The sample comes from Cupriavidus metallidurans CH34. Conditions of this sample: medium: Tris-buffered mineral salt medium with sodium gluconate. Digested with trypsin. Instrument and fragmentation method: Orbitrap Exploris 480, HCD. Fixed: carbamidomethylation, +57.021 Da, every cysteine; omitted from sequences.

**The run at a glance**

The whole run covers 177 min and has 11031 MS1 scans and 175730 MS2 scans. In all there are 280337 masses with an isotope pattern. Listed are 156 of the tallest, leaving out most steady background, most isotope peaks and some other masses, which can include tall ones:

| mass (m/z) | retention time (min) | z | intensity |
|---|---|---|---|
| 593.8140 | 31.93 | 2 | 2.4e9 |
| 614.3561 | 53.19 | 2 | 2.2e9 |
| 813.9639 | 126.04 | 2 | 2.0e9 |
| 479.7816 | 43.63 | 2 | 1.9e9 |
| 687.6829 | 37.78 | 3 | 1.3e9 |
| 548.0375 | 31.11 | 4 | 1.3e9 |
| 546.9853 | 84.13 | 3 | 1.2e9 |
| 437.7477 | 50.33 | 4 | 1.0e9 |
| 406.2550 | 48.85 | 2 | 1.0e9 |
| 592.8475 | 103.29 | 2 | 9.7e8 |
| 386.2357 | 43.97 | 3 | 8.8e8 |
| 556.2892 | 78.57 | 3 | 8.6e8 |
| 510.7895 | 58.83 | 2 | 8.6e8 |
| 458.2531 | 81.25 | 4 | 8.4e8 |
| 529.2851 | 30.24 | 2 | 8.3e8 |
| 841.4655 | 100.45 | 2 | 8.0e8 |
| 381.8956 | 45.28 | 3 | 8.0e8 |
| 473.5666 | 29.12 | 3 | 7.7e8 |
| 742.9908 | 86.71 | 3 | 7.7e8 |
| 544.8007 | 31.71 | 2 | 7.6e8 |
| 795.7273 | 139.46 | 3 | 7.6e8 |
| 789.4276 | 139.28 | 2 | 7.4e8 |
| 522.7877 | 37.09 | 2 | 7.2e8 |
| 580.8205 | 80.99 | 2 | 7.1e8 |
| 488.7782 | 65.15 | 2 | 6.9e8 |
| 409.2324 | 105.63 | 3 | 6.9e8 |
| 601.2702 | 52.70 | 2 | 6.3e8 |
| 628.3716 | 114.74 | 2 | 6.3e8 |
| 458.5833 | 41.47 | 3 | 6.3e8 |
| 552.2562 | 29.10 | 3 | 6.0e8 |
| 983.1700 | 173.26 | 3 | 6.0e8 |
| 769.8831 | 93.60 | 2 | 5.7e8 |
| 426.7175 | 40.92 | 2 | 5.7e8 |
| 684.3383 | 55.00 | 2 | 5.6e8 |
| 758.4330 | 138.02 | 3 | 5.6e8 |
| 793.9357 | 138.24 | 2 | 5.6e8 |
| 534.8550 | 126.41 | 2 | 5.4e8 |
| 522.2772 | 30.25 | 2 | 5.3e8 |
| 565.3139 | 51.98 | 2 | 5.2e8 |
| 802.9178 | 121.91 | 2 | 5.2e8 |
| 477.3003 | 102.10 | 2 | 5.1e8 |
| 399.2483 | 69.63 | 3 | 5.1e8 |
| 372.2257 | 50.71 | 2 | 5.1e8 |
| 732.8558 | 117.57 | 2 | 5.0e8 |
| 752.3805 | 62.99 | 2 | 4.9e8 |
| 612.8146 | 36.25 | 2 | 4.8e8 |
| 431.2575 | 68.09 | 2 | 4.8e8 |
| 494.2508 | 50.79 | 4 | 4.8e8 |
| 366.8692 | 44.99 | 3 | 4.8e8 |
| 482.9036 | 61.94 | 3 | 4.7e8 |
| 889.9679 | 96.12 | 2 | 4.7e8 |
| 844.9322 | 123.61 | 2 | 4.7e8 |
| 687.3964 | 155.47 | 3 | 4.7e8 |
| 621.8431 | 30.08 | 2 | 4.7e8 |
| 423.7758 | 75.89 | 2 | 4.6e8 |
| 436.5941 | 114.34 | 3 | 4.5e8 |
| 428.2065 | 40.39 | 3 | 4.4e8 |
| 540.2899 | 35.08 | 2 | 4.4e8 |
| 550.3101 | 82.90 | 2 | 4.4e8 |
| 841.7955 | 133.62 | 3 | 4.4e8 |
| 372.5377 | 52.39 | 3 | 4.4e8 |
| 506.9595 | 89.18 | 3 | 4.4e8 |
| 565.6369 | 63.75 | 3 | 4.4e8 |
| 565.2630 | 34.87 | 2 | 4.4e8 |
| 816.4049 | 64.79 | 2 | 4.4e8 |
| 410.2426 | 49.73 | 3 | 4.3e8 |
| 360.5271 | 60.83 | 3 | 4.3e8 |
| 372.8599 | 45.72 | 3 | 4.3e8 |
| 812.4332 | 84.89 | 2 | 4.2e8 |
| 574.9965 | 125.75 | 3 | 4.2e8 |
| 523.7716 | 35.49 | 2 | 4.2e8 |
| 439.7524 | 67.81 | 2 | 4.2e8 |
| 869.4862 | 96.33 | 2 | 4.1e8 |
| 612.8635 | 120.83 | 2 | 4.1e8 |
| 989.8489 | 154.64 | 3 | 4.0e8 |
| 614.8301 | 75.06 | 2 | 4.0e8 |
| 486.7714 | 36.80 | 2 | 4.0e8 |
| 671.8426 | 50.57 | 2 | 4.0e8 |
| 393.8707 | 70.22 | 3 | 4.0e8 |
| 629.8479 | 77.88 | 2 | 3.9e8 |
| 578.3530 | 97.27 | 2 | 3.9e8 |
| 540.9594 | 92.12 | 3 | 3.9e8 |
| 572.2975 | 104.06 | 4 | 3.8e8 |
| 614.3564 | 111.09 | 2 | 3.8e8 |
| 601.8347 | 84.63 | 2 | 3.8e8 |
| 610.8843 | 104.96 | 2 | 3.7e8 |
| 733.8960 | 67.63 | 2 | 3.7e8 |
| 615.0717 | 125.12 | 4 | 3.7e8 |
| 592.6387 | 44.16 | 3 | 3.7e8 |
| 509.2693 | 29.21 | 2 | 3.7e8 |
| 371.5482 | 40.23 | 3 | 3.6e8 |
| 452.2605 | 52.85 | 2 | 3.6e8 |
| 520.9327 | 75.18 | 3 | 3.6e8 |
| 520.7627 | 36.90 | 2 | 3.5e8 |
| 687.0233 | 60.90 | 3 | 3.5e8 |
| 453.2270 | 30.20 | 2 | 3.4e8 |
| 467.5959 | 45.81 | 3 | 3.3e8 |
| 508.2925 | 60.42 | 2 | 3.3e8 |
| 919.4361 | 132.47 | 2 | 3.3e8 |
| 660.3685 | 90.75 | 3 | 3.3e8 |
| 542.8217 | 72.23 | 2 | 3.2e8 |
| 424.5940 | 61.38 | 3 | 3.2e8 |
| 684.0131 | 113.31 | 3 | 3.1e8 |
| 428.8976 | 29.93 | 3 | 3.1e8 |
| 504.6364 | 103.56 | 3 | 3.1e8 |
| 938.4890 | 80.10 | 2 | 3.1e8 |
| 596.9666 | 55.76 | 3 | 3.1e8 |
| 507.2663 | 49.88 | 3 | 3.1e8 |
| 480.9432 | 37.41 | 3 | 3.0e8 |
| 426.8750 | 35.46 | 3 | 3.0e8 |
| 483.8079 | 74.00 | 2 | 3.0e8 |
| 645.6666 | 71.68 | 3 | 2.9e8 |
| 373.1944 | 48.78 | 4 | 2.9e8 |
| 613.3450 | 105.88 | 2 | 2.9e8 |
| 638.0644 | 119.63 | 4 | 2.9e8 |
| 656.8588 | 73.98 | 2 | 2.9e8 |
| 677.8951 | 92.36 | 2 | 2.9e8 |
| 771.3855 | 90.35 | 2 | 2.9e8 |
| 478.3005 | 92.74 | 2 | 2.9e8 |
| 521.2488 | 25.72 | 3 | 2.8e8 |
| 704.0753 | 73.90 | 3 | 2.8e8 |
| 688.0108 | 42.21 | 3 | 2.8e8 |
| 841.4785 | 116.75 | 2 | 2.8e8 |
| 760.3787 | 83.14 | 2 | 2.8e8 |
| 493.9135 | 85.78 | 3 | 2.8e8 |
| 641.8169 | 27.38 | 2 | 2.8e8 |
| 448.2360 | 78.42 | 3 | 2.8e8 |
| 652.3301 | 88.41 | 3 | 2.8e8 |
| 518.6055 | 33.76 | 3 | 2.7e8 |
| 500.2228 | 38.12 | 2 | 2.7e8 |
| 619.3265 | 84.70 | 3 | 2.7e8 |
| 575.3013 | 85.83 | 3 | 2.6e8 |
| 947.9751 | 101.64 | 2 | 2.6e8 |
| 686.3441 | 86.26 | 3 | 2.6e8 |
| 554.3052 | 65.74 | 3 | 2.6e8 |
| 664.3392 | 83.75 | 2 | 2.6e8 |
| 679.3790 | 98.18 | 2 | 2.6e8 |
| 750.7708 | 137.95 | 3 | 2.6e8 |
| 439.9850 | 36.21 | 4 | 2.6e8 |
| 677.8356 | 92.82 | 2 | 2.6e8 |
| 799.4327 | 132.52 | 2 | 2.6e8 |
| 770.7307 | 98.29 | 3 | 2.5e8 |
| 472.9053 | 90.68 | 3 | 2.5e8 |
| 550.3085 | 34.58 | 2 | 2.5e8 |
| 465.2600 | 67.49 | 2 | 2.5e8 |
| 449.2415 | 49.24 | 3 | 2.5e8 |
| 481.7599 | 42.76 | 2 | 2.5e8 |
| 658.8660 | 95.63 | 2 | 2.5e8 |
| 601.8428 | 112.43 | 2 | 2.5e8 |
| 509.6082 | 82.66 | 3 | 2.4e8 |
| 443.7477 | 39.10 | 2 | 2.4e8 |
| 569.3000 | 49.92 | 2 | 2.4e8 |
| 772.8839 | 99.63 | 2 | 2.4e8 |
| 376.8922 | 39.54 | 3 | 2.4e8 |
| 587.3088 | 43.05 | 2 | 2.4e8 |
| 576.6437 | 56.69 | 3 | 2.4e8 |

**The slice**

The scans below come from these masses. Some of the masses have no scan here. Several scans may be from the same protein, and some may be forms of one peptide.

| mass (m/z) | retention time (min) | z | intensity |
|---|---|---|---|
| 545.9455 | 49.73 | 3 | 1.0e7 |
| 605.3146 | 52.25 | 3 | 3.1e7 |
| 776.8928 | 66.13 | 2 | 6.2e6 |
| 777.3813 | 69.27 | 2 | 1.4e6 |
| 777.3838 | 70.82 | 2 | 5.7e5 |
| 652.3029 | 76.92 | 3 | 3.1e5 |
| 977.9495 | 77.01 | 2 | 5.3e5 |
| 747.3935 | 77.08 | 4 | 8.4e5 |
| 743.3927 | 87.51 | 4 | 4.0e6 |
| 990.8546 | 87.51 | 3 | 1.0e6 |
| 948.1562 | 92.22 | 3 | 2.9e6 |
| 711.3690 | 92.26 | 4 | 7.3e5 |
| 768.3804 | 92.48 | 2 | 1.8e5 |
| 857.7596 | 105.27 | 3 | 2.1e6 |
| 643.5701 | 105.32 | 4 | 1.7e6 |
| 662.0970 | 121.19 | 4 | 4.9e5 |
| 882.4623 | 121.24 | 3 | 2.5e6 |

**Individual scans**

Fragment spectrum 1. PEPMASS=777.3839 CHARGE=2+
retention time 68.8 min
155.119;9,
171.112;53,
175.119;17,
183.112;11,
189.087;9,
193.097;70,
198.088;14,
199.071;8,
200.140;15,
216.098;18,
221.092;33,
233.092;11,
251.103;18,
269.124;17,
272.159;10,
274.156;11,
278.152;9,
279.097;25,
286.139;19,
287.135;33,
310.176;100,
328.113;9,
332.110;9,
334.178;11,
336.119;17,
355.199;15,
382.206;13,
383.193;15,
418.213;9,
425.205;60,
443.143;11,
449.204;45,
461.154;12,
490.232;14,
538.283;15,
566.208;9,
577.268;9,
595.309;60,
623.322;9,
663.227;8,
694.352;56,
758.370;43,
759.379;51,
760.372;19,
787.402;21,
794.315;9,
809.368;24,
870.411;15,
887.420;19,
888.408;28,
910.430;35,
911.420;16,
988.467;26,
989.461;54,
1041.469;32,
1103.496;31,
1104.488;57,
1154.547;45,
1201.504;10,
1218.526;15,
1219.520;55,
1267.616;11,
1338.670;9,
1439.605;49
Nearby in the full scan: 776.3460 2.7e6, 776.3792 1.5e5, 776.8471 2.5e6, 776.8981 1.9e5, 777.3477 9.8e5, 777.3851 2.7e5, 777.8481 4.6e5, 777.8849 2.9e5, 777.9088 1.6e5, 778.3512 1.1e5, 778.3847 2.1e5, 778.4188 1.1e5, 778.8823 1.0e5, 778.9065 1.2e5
Peak annotations:
| m/z | ion |
|---|---|
| 175.119 | y1 |
| 198.088 | b2-18 |
| 199.071 | b2-17 |
| 216.098 | b2 |
| 269.124 | b3-18 |
| 272.159 | internal SAI |
| 286.139 | internal TSP |
| 287.135 | b3 |
| 382.206 | b4-18 |
| 383.193 | b4-17 |
| 418.213 | y3-17 |
| 449.204 | internal TSPY |
| 623.322 | y5 |
| 694.352 | y6 |
| 809.368 | y7 |
| 910.430 | y8 |
| 1041.469 | y9 |
| 1154.547 | y10 |
| 1338.670 | y12 |
Best candidate: QSAILMTN[Deamidated]ATSPYR, probability 0.99
Source protein: Extra-cytoplasmic solute receptor (bug, Q1LDG7)

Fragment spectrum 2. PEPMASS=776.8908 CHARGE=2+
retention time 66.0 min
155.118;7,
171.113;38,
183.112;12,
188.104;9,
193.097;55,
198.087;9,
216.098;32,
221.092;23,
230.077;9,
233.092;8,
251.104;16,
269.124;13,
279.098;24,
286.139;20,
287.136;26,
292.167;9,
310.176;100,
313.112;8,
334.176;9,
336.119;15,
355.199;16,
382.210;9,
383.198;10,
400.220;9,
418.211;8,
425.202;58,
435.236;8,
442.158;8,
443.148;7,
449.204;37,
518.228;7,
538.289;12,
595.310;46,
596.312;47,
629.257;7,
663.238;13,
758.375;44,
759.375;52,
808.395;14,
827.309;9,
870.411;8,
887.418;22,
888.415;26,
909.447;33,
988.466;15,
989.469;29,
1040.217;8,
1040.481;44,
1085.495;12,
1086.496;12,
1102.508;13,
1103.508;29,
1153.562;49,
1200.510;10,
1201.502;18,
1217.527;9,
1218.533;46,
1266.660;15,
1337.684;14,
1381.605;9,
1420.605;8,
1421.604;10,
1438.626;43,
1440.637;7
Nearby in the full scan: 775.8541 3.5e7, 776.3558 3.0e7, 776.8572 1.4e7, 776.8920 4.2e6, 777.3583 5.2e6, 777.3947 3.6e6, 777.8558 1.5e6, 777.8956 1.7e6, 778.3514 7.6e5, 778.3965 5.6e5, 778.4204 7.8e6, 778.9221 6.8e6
Against scan 1, this peptide measures about 0.99 Da lighter. Recurring here: that scan's b2 and b3. Moved by the same mass: that scan's y7 to 808.395, y8 to 909.447, y9 to 1040.481, y10 to 1153.562, y12 to 1337.684.
Peak annotations:
| m/z | ion |
|---|---|
| 188.104 | a2 |
| 198.087 | b2-18 |
| 216.098 | b2 |
| 269.124 | b3-18 |
| 286.139 | internal TSP |
| 287.136 | b3 |
| 382.210 | b4-18 |
| 383.198 | b4-17 |
| 400.220 | b4 |
| 418.211 | y3-17 |
| 435.236 | y3 |
| 808.395 | y7 |
| 909.447 | y8 |
| 1040.481 | y9 |
| 1153.562 | y10 |
| 1266.660 | y11 |
| 1337.684 | y12 |
Best candidate: QSAILMTNATSPYR, probability 0.99
Source protein: Extra-cytoplasmic solute receptor (bug, Q1LDG7)
Likely also present: IGYDNTEYGIDYK, charge 2, m/z 775.85; its peaks: b2 171.113, y2 310.176, b3 334.176, y3 425.202, b4 449.204, y4 538.289, y5 595.310, y6 758.375, y7 887.418, y8 988.466, y9 1102.508, y10 1217.527

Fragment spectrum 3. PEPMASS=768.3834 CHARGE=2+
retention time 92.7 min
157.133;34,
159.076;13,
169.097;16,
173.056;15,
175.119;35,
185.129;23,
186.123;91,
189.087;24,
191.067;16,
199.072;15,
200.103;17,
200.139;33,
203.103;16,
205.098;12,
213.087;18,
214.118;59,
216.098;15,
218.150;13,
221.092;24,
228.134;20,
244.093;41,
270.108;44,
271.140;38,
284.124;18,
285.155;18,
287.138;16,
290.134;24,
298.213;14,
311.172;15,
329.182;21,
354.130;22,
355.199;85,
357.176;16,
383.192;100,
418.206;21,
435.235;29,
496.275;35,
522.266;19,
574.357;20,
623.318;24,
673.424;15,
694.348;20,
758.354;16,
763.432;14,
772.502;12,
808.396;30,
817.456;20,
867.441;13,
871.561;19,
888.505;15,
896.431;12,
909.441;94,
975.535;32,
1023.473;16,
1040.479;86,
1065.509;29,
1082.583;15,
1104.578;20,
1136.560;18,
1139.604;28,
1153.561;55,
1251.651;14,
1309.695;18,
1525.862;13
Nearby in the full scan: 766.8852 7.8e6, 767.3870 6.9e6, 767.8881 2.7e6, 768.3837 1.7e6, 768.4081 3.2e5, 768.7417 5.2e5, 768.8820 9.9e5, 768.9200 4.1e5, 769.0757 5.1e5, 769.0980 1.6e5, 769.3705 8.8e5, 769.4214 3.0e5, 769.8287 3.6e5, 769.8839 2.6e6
Relative to scan 2, the neutral mass is about 17.01 Da lighter. The peaks in common include scan 2's y3, y7, y8, y9 and y10.
Peak annotations:
| m/z | ion |
|---|---|
| 175.119 | y1 |
| 199.072 | b2 |
| 270.108 | b3 |
| 298.213 | internal AIL |
| 355.199 | a4 |
| 357.176 | internal ATSP |
| 383.192 | b4 |
| 418.206 | y3-17 |
| 435.235 | y3 |
| 496.275 | b5 |
| 522.266 | y4 |
| 623.318 | y5 |
| 694.348 | y6 |
| 808.396 | y7 |
| 909.441 | y8 |
| 1040.479 | y9 |
| 1153.561 | y10 |
Best candidate: [Gln->pyro-Glu]-QSAILMTNATSPYR, probability 0.99
Source protein: Extra-cytoplasmic solute receptor (bug, Q1LDG7)

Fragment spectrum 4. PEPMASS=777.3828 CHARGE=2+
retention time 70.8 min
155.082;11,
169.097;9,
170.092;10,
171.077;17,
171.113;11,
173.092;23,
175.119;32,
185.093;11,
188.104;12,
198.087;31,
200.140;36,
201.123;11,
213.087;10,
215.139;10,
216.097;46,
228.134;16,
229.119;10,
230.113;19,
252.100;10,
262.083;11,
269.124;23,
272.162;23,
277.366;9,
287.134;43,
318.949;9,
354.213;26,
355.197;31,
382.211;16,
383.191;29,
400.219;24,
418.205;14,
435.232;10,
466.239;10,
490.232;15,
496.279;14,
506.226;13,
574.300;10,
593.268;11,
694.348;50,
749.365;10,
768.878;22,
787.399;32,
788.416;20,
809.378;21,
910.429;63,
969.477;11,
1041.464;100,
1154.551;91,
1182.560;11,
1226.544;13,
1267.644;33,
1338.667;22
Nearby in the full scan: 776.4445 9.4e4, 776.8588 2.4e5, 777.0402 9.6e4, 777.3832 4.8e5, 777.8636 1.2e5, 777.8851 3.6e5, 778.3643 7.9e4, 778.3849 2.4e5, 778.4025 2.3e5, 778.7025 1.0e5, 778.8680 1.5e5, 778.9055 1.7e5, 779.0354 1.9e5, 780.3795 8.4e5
Same precursor as scan 1, but 2 min later. The peaks in common include scan 1's b3, y1, y6, y7, y8, y9, y10 and y12.
Peak annotations:
| m/z | ion |
|---|---|
| 155.082 | internal AT-18 |
| 173.092 | internal AT |
| 175.119 | y1 |
| 185.093 | internal SP |
| 188.104 | a2 |
| 198.087 | b2-18 |
| 216.097 | b2 |
| 269.124 | b3-18 |
| 272.162 | internal SAI |
| 287.134 | b3 |
| 382.211 | b4-18 |
| 383.191 | b4-17 |
| 400.219 | b4 |
| 418.205 | y3-17 |
| 435.232 | y3 |
| 496.279 | b5-17 |
| 694.348 | y6 |
| 768.878 | precursor-17^2+ |
| 809.378 | y7 |
| 910.429 | y8 |
| 1041.464 | y9 |
| 1154.551 | y10 |
| 1267.644 | y11 |
| 1338.667 | y12 |
Best candidate: QSAILMTN[Deamidated]ATSPYR, probability 0.99
Source protein: Extra-cytoplasmic solute receptor (bug, Q1LDG7)

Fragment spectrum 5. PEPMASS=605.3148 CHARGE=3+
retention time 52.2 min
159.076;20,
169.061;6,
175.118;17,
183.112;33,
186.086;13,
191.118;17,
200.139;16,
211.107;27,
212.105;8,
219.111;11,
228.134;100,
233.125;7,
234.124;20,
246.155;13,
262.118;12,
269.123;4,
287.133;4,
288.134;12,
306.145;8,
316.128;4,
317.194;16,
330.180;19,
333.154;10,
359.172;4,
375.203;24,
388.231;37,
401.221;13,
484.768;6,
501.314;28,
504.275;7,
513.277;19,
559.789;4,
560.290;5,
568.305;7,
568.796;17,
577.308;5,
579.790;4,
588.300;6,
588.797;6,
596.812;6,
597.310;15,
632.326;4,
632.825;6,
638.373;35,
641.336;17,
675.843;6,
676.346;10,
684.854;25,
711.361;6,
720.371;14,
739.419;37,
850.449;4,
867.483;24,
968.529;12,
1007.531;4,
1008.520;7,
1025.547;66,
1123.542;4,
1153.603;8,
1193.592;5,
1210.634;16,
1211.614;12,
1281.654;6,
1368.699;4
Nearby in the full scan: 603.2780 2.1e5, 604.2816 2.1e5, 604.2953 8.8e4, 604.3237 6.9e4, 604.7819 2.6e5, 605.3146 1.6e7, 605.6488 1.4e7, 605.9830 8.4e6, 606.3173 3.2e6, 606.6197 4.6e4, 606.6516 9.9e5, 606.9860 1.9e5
Peak annotations:
| m/z | ion |
|---|---|
| 159.076 | internal AS |
| 175.118 | y1 |
| 186.086 | internal GQ |
| 191.118 | internal FA-28 |
| 200.139 | a2 |
| 211.107 | b2-17 |
| 219.111 | internal FA |
| 228.134 | b2 |
| 234.124 | internal NF-28 |
| 246.155 | y2 |
| 262.118 | internal NF |
| 269.123 | internal QGT-18 |
| 287.133 | internal QGT |
| 288.134 | internal FAS-18 |
| 306.145 | internal FAS |
| 317.194 | y3 |
| 333.154 | internal NFA |
| 375.203 | b3 |
| 388.231 | y4 |
| 484.768 | y9^2+ |
| 501.314 | y5 |
| 504.275 | y10-18^2+ |
| 513.277 | y10^2+ |
| 568.305 | y11-18^2+ |
| 568.796 | y11-17^2+ |
| 577.308 | y11^2+ |
| 596.812 | y12-18^2+ |
| 597.310 | y12-17^2+ |
| 632.326 | y13-18^2+ |
| 632.825 | y13-17^2+ |
| 638.373 | y6 |
| 641.336 | y13^2+ |
| 675.843 | y14-18^2+ |
| 676.346 | y14-17^2+ |
| 684.854 | y14^2+ |
| 711.361 | y15-18^2+ |
| 720.371 | y15^2+ |
| 739.419 | y7 |
| 850.449 | y8-17 |
| 867.483 | y8 |
| 968.529 | y9 |
| 1007.531 | y10-18 |
| 1008.520 | y10-17 |
| 1025.547 | y10 |
| 1153.603 | y11 |
| 1193.592 | y12-17 |
| 1210.634 | y12 |
| 1281.654 | y13 |
| 1368.699 | y14 |
Best candidate: LNFASAGQGTQTHLAAAR, probability 0.99
Source protein: Extra-cytoplasmic solute receptor (bug, Q1LDG7)

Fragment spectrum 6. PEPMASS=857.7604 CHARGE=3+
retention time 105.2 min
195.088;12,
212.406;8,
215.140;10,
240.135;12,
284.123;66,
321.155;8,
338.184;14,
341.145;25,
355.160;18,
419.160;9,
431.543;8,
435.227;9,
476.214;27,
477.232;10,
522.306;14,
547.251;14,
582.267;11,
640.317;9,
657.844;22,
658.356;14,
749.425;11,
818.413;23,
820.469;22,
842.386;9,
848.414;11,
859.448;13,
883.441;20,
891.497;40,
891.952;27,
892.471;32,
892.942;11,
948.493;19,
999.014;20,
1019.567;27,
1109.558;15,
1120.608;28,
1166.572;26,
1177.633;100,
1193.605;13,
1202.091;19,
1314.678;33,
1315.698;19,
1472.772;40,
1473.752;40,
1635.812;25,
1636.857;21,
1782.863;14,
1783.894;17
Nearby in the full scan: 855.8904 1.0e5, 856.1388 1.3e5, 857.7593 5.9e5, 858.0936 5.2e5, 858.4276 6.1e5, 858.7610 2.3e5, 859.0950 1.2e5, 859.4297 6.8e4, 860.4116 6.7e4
Peak annotations:
| m/z | ion |
|---|---|
| 195.088 | internal HG |
| 215.140 | internal TL |
| 240.135 | b3 |
| 284.123 | internal PAD |
| 321.155 | y2-17 |
| 338.184 | y2 |
| 341.145 | internal PADG |
| 355.160 | b4 |
| 435.227 | internal GYTL |
| 522.306 | y4 |
| 657.844 | y12^2+ |
| 749.425 | y6 |
| 818.413 | y15^2+ |
| 820.469 | y7 |
| 883.441 | y16-17^2+ |
| 891.497 | y8 |
| 891.952 | y16^2+ |
| 948.493 | y17^2+ |
| 999.014 | y18^2+ |
| 1019.567 | y9 |
| 1120.608 | y10 |
| 1166.572 | y21^2+ |
| 1177.633 | y11 |
| 1202.091 | y22^2+ |
| 1314.678 | y12 |
| 1472.772 | y14 |
| 1635.812 | y15 |
| 1782.863 | y16 |
Best candidate: APADGYTLFYGTHGTQAANLALYR, probability 0.99
Source protein: Extra-cytoplasmic solute receptor (bug, Q1LDG7)

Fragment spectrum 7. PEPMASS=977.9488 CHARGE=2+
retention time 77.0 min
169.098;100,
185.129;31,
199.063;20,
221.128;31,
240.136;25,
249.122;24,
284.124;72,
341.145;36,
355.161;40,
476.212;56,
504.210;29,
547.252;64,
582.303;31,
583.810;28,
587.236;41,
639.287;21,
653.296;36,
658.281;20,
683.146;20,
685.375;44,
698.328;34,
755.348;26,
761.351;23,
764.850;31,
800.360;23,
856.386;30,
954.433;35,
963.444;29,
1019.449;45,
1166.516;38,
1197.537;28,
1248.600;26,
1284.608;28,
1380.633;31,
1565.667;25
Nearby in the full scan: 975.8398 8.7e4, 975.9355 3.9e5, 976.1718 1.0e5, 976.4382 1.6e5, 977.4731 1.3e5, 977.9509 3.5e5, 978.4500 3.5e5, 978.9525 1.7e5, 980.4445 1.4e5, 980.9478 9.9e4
Against scan 6, the neutral mass is about 616.38 Da lighter. The peaks in common include that scan's b3 and b4. Moved by the same mass: that scan's y14 to 856.386 (y9 here), y15 to 1019.449 (y10 here).
Peak annotations:
| m/z | ion |
|---|---|
| 169.098 | b2 |
| 240.136 | b3 |
| 284.124 | internal PAD |
| 341.145 | internal PADG |
| 355.161 | b4 |
| 504.210 | internal PADGY |
| 658.281 | b7-18 |
| 698.328 | y7 |
| 856.386 | y9 |
| 1019.449 | y10 |
| 1166.516 | y11 |
| 1380.633 | y13 |
Best candidate: APADGYTLFYGTHGTQAAN, probability 0.90
Source protein: Extra-cytoplasmic solute receptor (bug, Q1LDG7)

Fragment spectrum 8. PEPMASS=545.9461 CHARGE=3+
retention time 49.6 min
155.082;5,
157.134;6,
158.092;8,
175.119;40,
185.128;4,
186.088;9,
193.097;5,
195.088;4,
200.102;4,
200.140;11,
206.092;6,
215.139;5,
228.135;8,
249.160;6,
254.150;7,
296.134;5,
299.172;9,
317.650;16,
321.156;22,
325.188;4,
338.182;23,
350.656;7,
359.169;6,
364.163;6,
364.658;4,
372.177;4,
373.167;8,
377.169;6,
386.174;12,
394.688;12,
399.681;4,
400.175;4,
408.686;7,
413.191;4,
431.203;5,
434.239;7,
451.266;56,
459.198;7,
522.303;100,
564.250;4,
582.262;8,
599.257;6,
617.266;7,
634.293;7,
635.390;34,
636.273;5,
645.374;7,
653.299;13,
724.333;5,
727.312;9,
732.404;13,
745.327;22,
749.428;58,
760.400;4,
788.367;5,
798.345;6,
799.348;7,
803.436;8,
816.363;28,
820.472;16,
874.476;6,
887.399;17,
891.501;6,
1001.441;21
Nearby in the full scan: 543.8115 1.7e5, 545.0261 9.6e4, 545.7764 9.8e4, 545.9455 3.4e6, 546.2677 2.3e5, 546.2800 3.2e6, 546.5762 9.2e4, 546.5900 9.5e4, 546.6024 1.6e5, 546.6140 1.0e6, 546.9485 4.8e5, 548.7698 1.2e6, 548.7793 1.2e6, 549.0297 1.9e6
Compared with scan 6, this peptide measures about 935.44 Da lighter. Shared peaks include that scan's y2, y4, y6, y7 and y8.
Peak annotations:
| m/z | ion |
|---|---|
| 157.134 | internal LA-28 |
| 158.092 | y1-17 |
| 175.119 | y1 |
| 185.128 | internal LA |
| 186.088 | internal AN |
| 193.097 | a2 |
| 195.088 | internal HG |
| 200.102 | internal QA |
| 200.140 | internal NL-28 |
| 228.135 | internal NL |
| 296.134 | internal GTH |
| 299.172 | internal ANL |
| 321.156 | y2-17 |
| 338.182 | y2 |
| 364.163 | b7-18^2+ |
| 373.167 | b7^2+ |
| 399.681 | b8-18^2+ |
| 400.175 | b8-17^2+ |
| 408.686 | b8^2+ |
| 431.203 | a4 |
| 434.239 | y3-17 |
| 451.266 | y3 |
| 459.198 | b4 |
| 522.303 | y4 |
| 599.257 | b6-18 |
| 617.266 | b6 |
| 635.390 | y5 |
| 727.312 | b7-18 |
| 732.404 | y6-17 |
| 745.327 | b7 |
| 749.428 | y6 |
| 788.367 | a8 |
| 798.345 | b8-18 |
| 803.436 | y7-17 |
| 816.363 | b8 |
| 820.472 | y7 |
| 874.476 | y8-17 |
| 887.399 | b9 |
| 891.501 | y8 |
| 1001.441 | b10 |
Best candidate: YGTHGTQAANLALYR, probability 0.99
Source protein: Extra-cytoplasmic solute receptor (bug, Q1LDG7)

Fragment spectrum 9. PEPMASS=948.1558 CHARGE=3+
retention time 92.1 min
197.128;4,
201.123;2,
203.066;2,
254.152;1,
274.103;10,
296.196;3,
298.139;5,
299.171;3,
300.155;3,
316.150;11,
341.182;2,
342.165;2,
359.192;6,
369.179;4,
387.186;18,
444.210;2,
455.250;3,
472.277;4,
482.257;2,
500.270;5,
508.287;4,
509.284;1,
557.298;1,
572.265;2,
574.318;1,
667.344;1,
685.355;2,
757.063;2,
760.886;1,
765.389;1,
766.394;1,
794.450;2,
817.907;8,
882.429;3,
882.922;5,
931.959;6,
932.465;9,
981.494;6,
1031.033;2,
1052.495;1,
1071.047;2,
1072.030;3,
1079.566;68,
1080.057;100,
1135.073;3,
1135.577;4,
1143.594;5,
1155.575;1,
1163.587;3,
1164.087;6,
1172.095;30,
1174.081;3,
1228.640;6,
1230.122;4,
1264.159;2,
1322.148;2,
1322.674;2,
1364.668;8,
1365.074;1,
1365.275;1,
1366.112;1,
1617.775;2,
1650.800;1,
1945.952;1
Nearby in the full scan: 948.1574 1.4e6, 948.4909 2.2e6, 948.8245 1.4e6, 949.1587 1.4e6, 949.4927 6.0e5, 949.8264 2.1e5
Peak annotations:
| m/z | ion |
|---|---|
| 197.128 | internal PV |
| 201.123 | b2 |
| 203.066 | internal SD |
| 274.103 | internal SDA |
| 296.196 | internal PVV |
| 298.139 | b3-18 |
| 299.171 | internal LGQ |
| 300.155 | internal DAL |
| 316.150 | b3 |
| 359.192 | a4 |
| 369.179 | b4-18 |
| 387.186 | b4 |
| 472.277 | a5 |
| 482.257 | b5-18 |
| 500.270 | b5 |
| 508.287 | y4 |
| 557.298 | b6 |
| 667.344 | b7-18 |
| 685.355 | b7 |
| 760.886 | y15^2+ |
| 765.389 | y7 |
| 817.907 | y16^2+ |
| 882.429 | y17^2+ |
| 931.959 | y18^2+ |
| 932.465 | y18^2+ isotope |
| 981.494 | y19^2+ |
| 1031.033 | y20^2+ |
| 1071.047 | y21-17^2+ |
| 1079.566 | y21^2+ |
| 1135.073 | y22-17^2+ |
| 1135.577 | y22-17^2+ isotope |
| 1143.594 | y22^2+ |
| 1163.587 | y23-17^2+ |
| 1164.087 | y23-17^2+ isotope |
| 1172.095 | y23^2+ |
| 1228.640 | y24^2+ |
| 1264.159 | y25^2+ |
| 1364.668 | y14 |
| 1617.775 | y16-17 |
Best candidate: LSDALGQPVVVENRPGASGMVGAEYVAR, probability 0.99
Source protein: Extra-cytoplasmic solute receptor (bug, Q1LDG7)

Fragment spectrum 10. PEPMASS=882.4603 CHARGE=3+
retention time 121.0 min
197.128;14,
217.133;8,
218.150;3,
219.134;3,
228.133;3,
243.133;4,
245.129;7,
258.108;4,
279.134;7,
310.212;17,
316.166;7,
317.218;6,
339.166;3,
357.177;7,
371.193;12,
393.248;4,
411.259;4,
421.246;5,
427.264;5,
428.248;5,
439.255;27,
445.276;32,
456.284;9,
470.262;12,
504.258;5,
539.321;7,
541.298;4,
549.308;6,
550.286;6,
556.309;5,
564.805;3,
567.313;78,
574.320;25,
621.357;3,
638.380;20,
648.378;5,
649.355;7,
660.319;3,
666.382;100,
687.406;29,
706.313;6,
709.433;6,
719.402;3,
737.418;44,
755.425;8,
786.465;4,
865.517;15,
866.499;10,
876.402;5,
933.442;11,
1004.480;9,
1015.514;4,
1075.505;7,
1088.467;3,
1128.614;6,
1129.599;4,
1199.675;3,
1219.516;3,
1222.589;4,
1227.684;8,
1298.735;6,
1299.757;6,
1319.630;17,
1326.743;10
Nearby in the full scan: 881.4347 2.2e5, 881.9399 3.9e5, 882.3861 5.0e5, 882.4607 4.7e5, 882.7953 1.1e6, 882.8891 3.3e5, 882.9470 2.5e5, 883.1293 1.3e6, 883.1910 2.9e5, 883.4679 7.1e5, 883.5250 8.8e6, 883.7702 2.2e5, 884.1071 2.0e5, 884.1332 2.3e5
Peak annotations:
| m/z | ion |
|---|---|
| 245.129 | y2-17 |
| 504.258 | y4 |
| 564.805 | b10^2+ |
| 660.319 | y13^2+ |
| 706.313 | y6 |
| 876.402 | y8 |
| 933.442 | y9 |
| 1004.480 | y10 |
| 1015.514 | b9 |
| 1075.505 | y11 |
| 1128.614 | b10 |
| 1199.675 | a11 |
| 1222.589 | y12 |
| 1227.684 | b11 |
| 1319.630 | y13 |
| 1326.743 | b12 |
Best candidate: ADYPTRPITLVVPFAAGGISDNQSR, probability 0.90
Source protein: Extra-cytoplasmic solute receptor (bug, Q1LDG7)

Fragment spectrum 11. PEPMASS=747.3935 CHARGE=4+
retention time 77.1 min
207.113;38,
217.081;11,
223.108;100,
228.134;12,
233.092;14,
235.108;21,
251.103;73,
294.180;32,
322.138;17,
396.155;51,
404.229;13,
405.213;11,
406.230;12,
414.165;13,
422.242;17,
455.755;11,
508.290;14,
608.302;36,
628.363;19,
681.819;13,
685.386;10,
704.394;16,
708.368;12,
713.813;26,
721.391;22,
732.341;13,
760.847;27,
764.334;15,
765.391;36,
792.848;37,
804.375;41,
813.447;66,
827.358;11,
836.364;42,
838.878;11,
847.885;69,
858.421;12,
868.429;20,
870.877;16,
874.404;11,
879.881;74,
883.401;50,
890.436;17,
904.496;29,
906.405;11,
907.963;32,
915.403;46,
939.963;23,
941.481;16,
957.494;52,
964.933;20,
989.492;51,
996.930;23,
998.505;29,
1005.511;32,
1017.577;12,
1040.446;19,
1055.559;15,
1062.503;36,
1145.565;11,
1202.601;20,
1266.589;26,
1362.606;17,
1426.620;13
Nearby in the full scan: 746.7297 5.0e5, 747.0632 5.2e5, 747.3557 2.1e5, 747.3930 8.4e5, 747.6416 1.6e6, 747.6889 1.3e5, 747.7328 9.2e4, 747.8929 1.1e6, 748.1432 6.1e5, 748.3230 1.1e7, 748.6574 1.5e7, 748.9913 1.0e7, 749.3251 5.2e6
Peak annotations:
| m/z | ion |
|---|---|
| 455.755 | b9^2+ |
| 508.290 | y4 |
| 628.363 | b6 |
| 685.386 | b7 |
| 708.368 | y6 |
| 765.391 | y7 |
| 813.447 | b8 |
| 890.436 | y17^2+ |
| 907.963 | y18-64^2+ |
| 939.963 | y18^2+ |
| 957.494 | y19-64^2+ |
| 989.492 | y19^2+ |
| 1266.589 | y13-17 |
Best candidate: KLSDALGQPVVVENRPGASGM[Oxidation]VGAEYVAR, probability 0.90
Source protein: Extra-cytoplasmic solute receptor (bug, Q1LDG7)
Likely also present: YSYASSGTCGFGHM[Oxidation]LGEQFK, charge 3, m/z 748.32; its peaks: b2 251.103, y2 294.180, b3 414.165, y3 422.242, y5 608.302, y6 721.391, y7 868.429, y9 1062.503, y12 1426.620

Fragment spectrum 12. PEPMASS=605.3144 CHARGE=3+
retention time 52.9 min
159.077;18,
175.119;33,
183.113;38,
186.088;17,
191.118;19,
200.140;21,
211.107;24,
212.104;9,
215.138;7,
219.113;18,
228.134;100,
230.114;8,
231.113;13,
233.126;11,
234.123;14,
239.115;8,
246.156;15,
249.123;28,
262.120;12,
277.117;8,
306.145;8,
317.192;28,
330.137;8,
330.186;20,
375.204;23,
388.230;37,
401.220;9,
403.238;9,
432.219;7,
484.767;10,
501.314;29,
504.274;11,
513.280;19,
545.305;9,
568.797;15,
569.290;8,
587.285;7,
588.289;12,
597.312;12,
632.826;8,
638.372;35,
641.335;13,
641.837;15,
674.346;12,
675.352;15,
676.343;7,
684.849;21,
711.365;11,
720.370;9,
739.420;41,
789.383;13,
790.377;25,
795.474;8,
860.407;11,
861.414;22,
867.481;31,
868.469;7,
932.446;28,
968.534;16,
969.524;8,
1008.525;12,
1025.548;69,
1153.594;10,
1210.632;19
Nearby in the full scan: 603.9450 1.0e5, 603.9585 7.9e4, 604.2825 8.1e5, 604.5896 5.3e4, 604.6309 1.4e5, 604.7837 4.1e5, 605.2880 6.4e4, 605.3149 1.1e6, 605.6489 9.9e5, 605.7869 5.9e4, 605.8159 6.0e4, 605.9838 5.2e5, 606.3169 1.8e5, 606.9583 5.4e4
The same precursor as scan 5. Recurring here: that scan's y9^2+, y10, y10^2+, y11, y12, y13^2+, y14^2+ and y15^2+.
Peak annotations:
| m/z | ion |
|---|---|
| 159.077 | internal AS |
| 175.119 | y1 |
| 186.088 | internal GQ |
| 191.118 | internal FA-28 |
| 200.140 | a2 |
| 211.107 | b2-17 |
| 212.104 | internal TQ-18 |
| 219.113 | internal FA |
| 228.134 | b2 |
| 230.114 | internal TQ |
| 234.123 | internal NF-28 |
| 239.115 | internal TH |
| 246.156 | y2 |
| 262.120 | internal NF |
| 306.145 | internal FAS |
| 317.192 | y3 |
| 375.204 | b3 |
| 388.230 | y4 |
| 484.767 | y9^2+ |
| 501.314 | y5 |
| 504.274 | y10-18^2+ |
| 513.280 | y10^2+ |
| 568.797 | y11-17^2+ |
| 587.285 | b6-17 |
| 632.826 | y13-17^2+ |
| 638.372 | y6 |
| 641.335 | y13^2+ |
| 641.837 | y13^2+ isotope |
| 676.343 | y14-17^2+ |
| 684.849 | y14^2+ |
| 711.365 | y15-18^2+ |
| 720.370 | y15^2+ |
| 739.420 | y7 |
| 789.383 | b8 |
| 867.481 | y8 |
| 968.534 | y9 |
| 1008.525 | y10-17 |
| 1025.548 | y10 |
| 1153.594 | y11 |
| 1210.632 | y12 |
Best candidate: LNFASAGQGTQTHLAAAR, probability 0.99
Source protein: Extra-cytoplasmic solute receptor (bug, Q1LDG7)
Likely also present: EFAADEIDAAR, charge 2, m/z 604.28; its peaks: b2 277.117, y4 432.219, y5 545.305, y6 674.346, y8 860.407

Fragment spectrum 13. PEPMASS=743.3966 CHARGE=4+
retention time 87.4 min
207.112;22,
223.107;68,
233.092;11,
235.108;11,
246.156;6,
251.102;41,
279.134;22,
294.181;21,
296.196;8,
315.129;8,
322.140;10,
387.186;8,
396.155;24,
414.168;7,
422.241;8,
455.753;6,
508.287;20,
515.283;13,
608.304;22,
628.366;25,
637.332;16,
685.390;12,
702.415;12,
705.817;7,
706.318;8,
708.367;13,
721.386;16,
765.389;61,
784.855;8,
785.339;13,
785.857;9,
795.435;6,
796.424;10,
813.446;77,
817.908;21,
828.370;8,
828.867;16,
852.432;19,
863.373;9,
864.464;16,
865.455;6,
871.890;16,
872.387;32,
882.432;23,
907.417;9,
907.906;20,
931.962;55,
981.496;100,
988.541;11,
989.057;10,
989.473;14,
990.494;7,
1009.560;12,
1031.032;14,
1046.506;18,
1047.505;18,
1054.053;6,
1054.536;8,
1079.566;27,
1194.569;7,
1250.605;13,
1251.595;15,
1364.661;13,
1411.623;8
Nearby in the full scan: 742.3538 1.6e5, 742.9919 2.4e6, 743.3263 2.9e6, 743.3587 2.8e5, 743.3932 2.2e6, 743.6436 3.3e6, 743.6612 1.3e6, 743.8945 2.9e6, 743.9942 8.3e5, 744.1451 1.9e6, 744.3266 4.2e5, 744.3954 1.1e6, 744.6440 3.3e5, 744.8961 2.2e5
Relative to scan 11, the neutral mass is about 15.99 Da lighter. Recurring here: scan 11's b6, b7, b8, b9^2+, y4, y6 and y7. Shifted by that mass, divided by the ion's charge: that scan's y17^2+ to 882.432, y18^2+ to 931.962, y19^2+ to 981.496.
Peak annotations:
| m/z | ion |
|---|---|
| 246.156 | y2 |
| 296.196 | internal PVV |
| 387.186 | internal LSDA |
| 455.753 | b9^2+ |
| 508.287 | y4 |
| 515.283 | b5 |
| 628.366 | b6 |
| 637.332 | y5 |
| 685.390 | b7 |
| 708.367 | y6 |
| 765.389 | y7 |
| 795.435 | b8-18 |
| 796.424 | b8-17 |
| 813.446 | b8 |
| 817.908 | y16^2+ |
| 864.464 | y8 |
| 882.432 | y17^2+ |
| 931.962 | y18^2+ |
| 981.496 | y19^2+ |
| 1009.560 | b10 |
| 1031.032 | y20^2+ |
| 1054.053 | b21^2+ |
| 1079.566 | y21^2+ |
| 1364.661 | y14 |
Best candidate: KLSDALGQPVVVENRPGASGMVGAEYVAR, probability 0.90
Source protein: Extra-cytoplasmic solute receptor (bug, Q1LDG7)
Likely also present: YSYASSGTCGFGHMLGEQFK, charge 3, m/z 742.99; its peaks: b2 251.102, y2 294.181, b3 414.168, y3 422.241, y5 608.304, y6 721.386, y7 852.432, y9 1046.506, y11 1250.605

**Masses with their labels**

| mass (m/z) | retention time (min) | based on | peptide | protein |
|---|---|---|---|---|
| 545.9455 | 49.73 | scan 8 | YGTHGTQAANLALYR | bug |
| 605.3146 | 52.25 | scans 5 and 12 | LNFASAGQGTQTHLAAAR | bug |
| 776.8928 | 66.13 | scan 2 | QSAILMTNATSPYR | bug |
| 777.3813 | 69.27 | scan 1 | QSAILMTN[Deamidated]ATSPYR | bug |
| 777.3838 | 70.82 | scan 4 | QSAILMTN[Deamidated]ATSPYR | bug |
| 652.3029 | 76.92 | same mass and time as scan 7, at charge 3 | APADGYTLFYGTHGTQAAN | bug |
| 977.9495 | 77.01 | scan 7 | APADGYTLFYGTHGTQAAN | bug |
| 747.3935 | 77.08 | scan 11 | KLSDALGQPVVVENRPGASGM[Oxidation]VGAEYVAR | bug |
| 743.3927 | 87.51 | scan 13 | KLSDALGQPVVVENRPGASGMVGAEYVAR | bug |
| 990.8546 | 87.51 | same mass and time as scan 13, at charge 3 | KLSDALGQPVVVENRPGASGMVGAEYVAR | bug |
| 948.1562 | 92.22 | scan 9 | LSDALGQPVVVENRPGASGMVGAEYVAR | bug |
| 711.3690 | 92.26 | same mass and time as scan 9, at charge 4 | LSDALGQPVVVENRPGASGMVGAEYVAR | bug |
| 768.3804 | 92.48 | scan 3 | [Gln->pyro-Glu]-QSAILMTNATSPYR | bug |
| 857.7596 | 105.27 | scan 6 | APADGYTLFYGTHGTQAANLALYR | bug |
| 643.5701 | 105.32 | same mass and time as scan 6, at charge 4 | APADGYTLFYGTHGTQAANLALYR | bug |
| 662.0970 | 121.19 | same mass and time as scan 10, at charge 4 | ADYPTRPITLVVPFAAGGISDNQSR | bug |
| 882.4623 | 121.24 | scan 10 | ADYPTRPITLVVPFAAGGISDNQSR | bug |

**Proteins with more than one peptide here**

- Scans 1, 2, 3, 4, 5, 6, 7, 8, 9, 10, 11, 12 and 13: 8 peptides of Extra-cytoplasmic solute receptor (bug, Q1LDG7). These scans cover residues 28-52, 57-109, 128-141 and 157-174 of its 327 residues.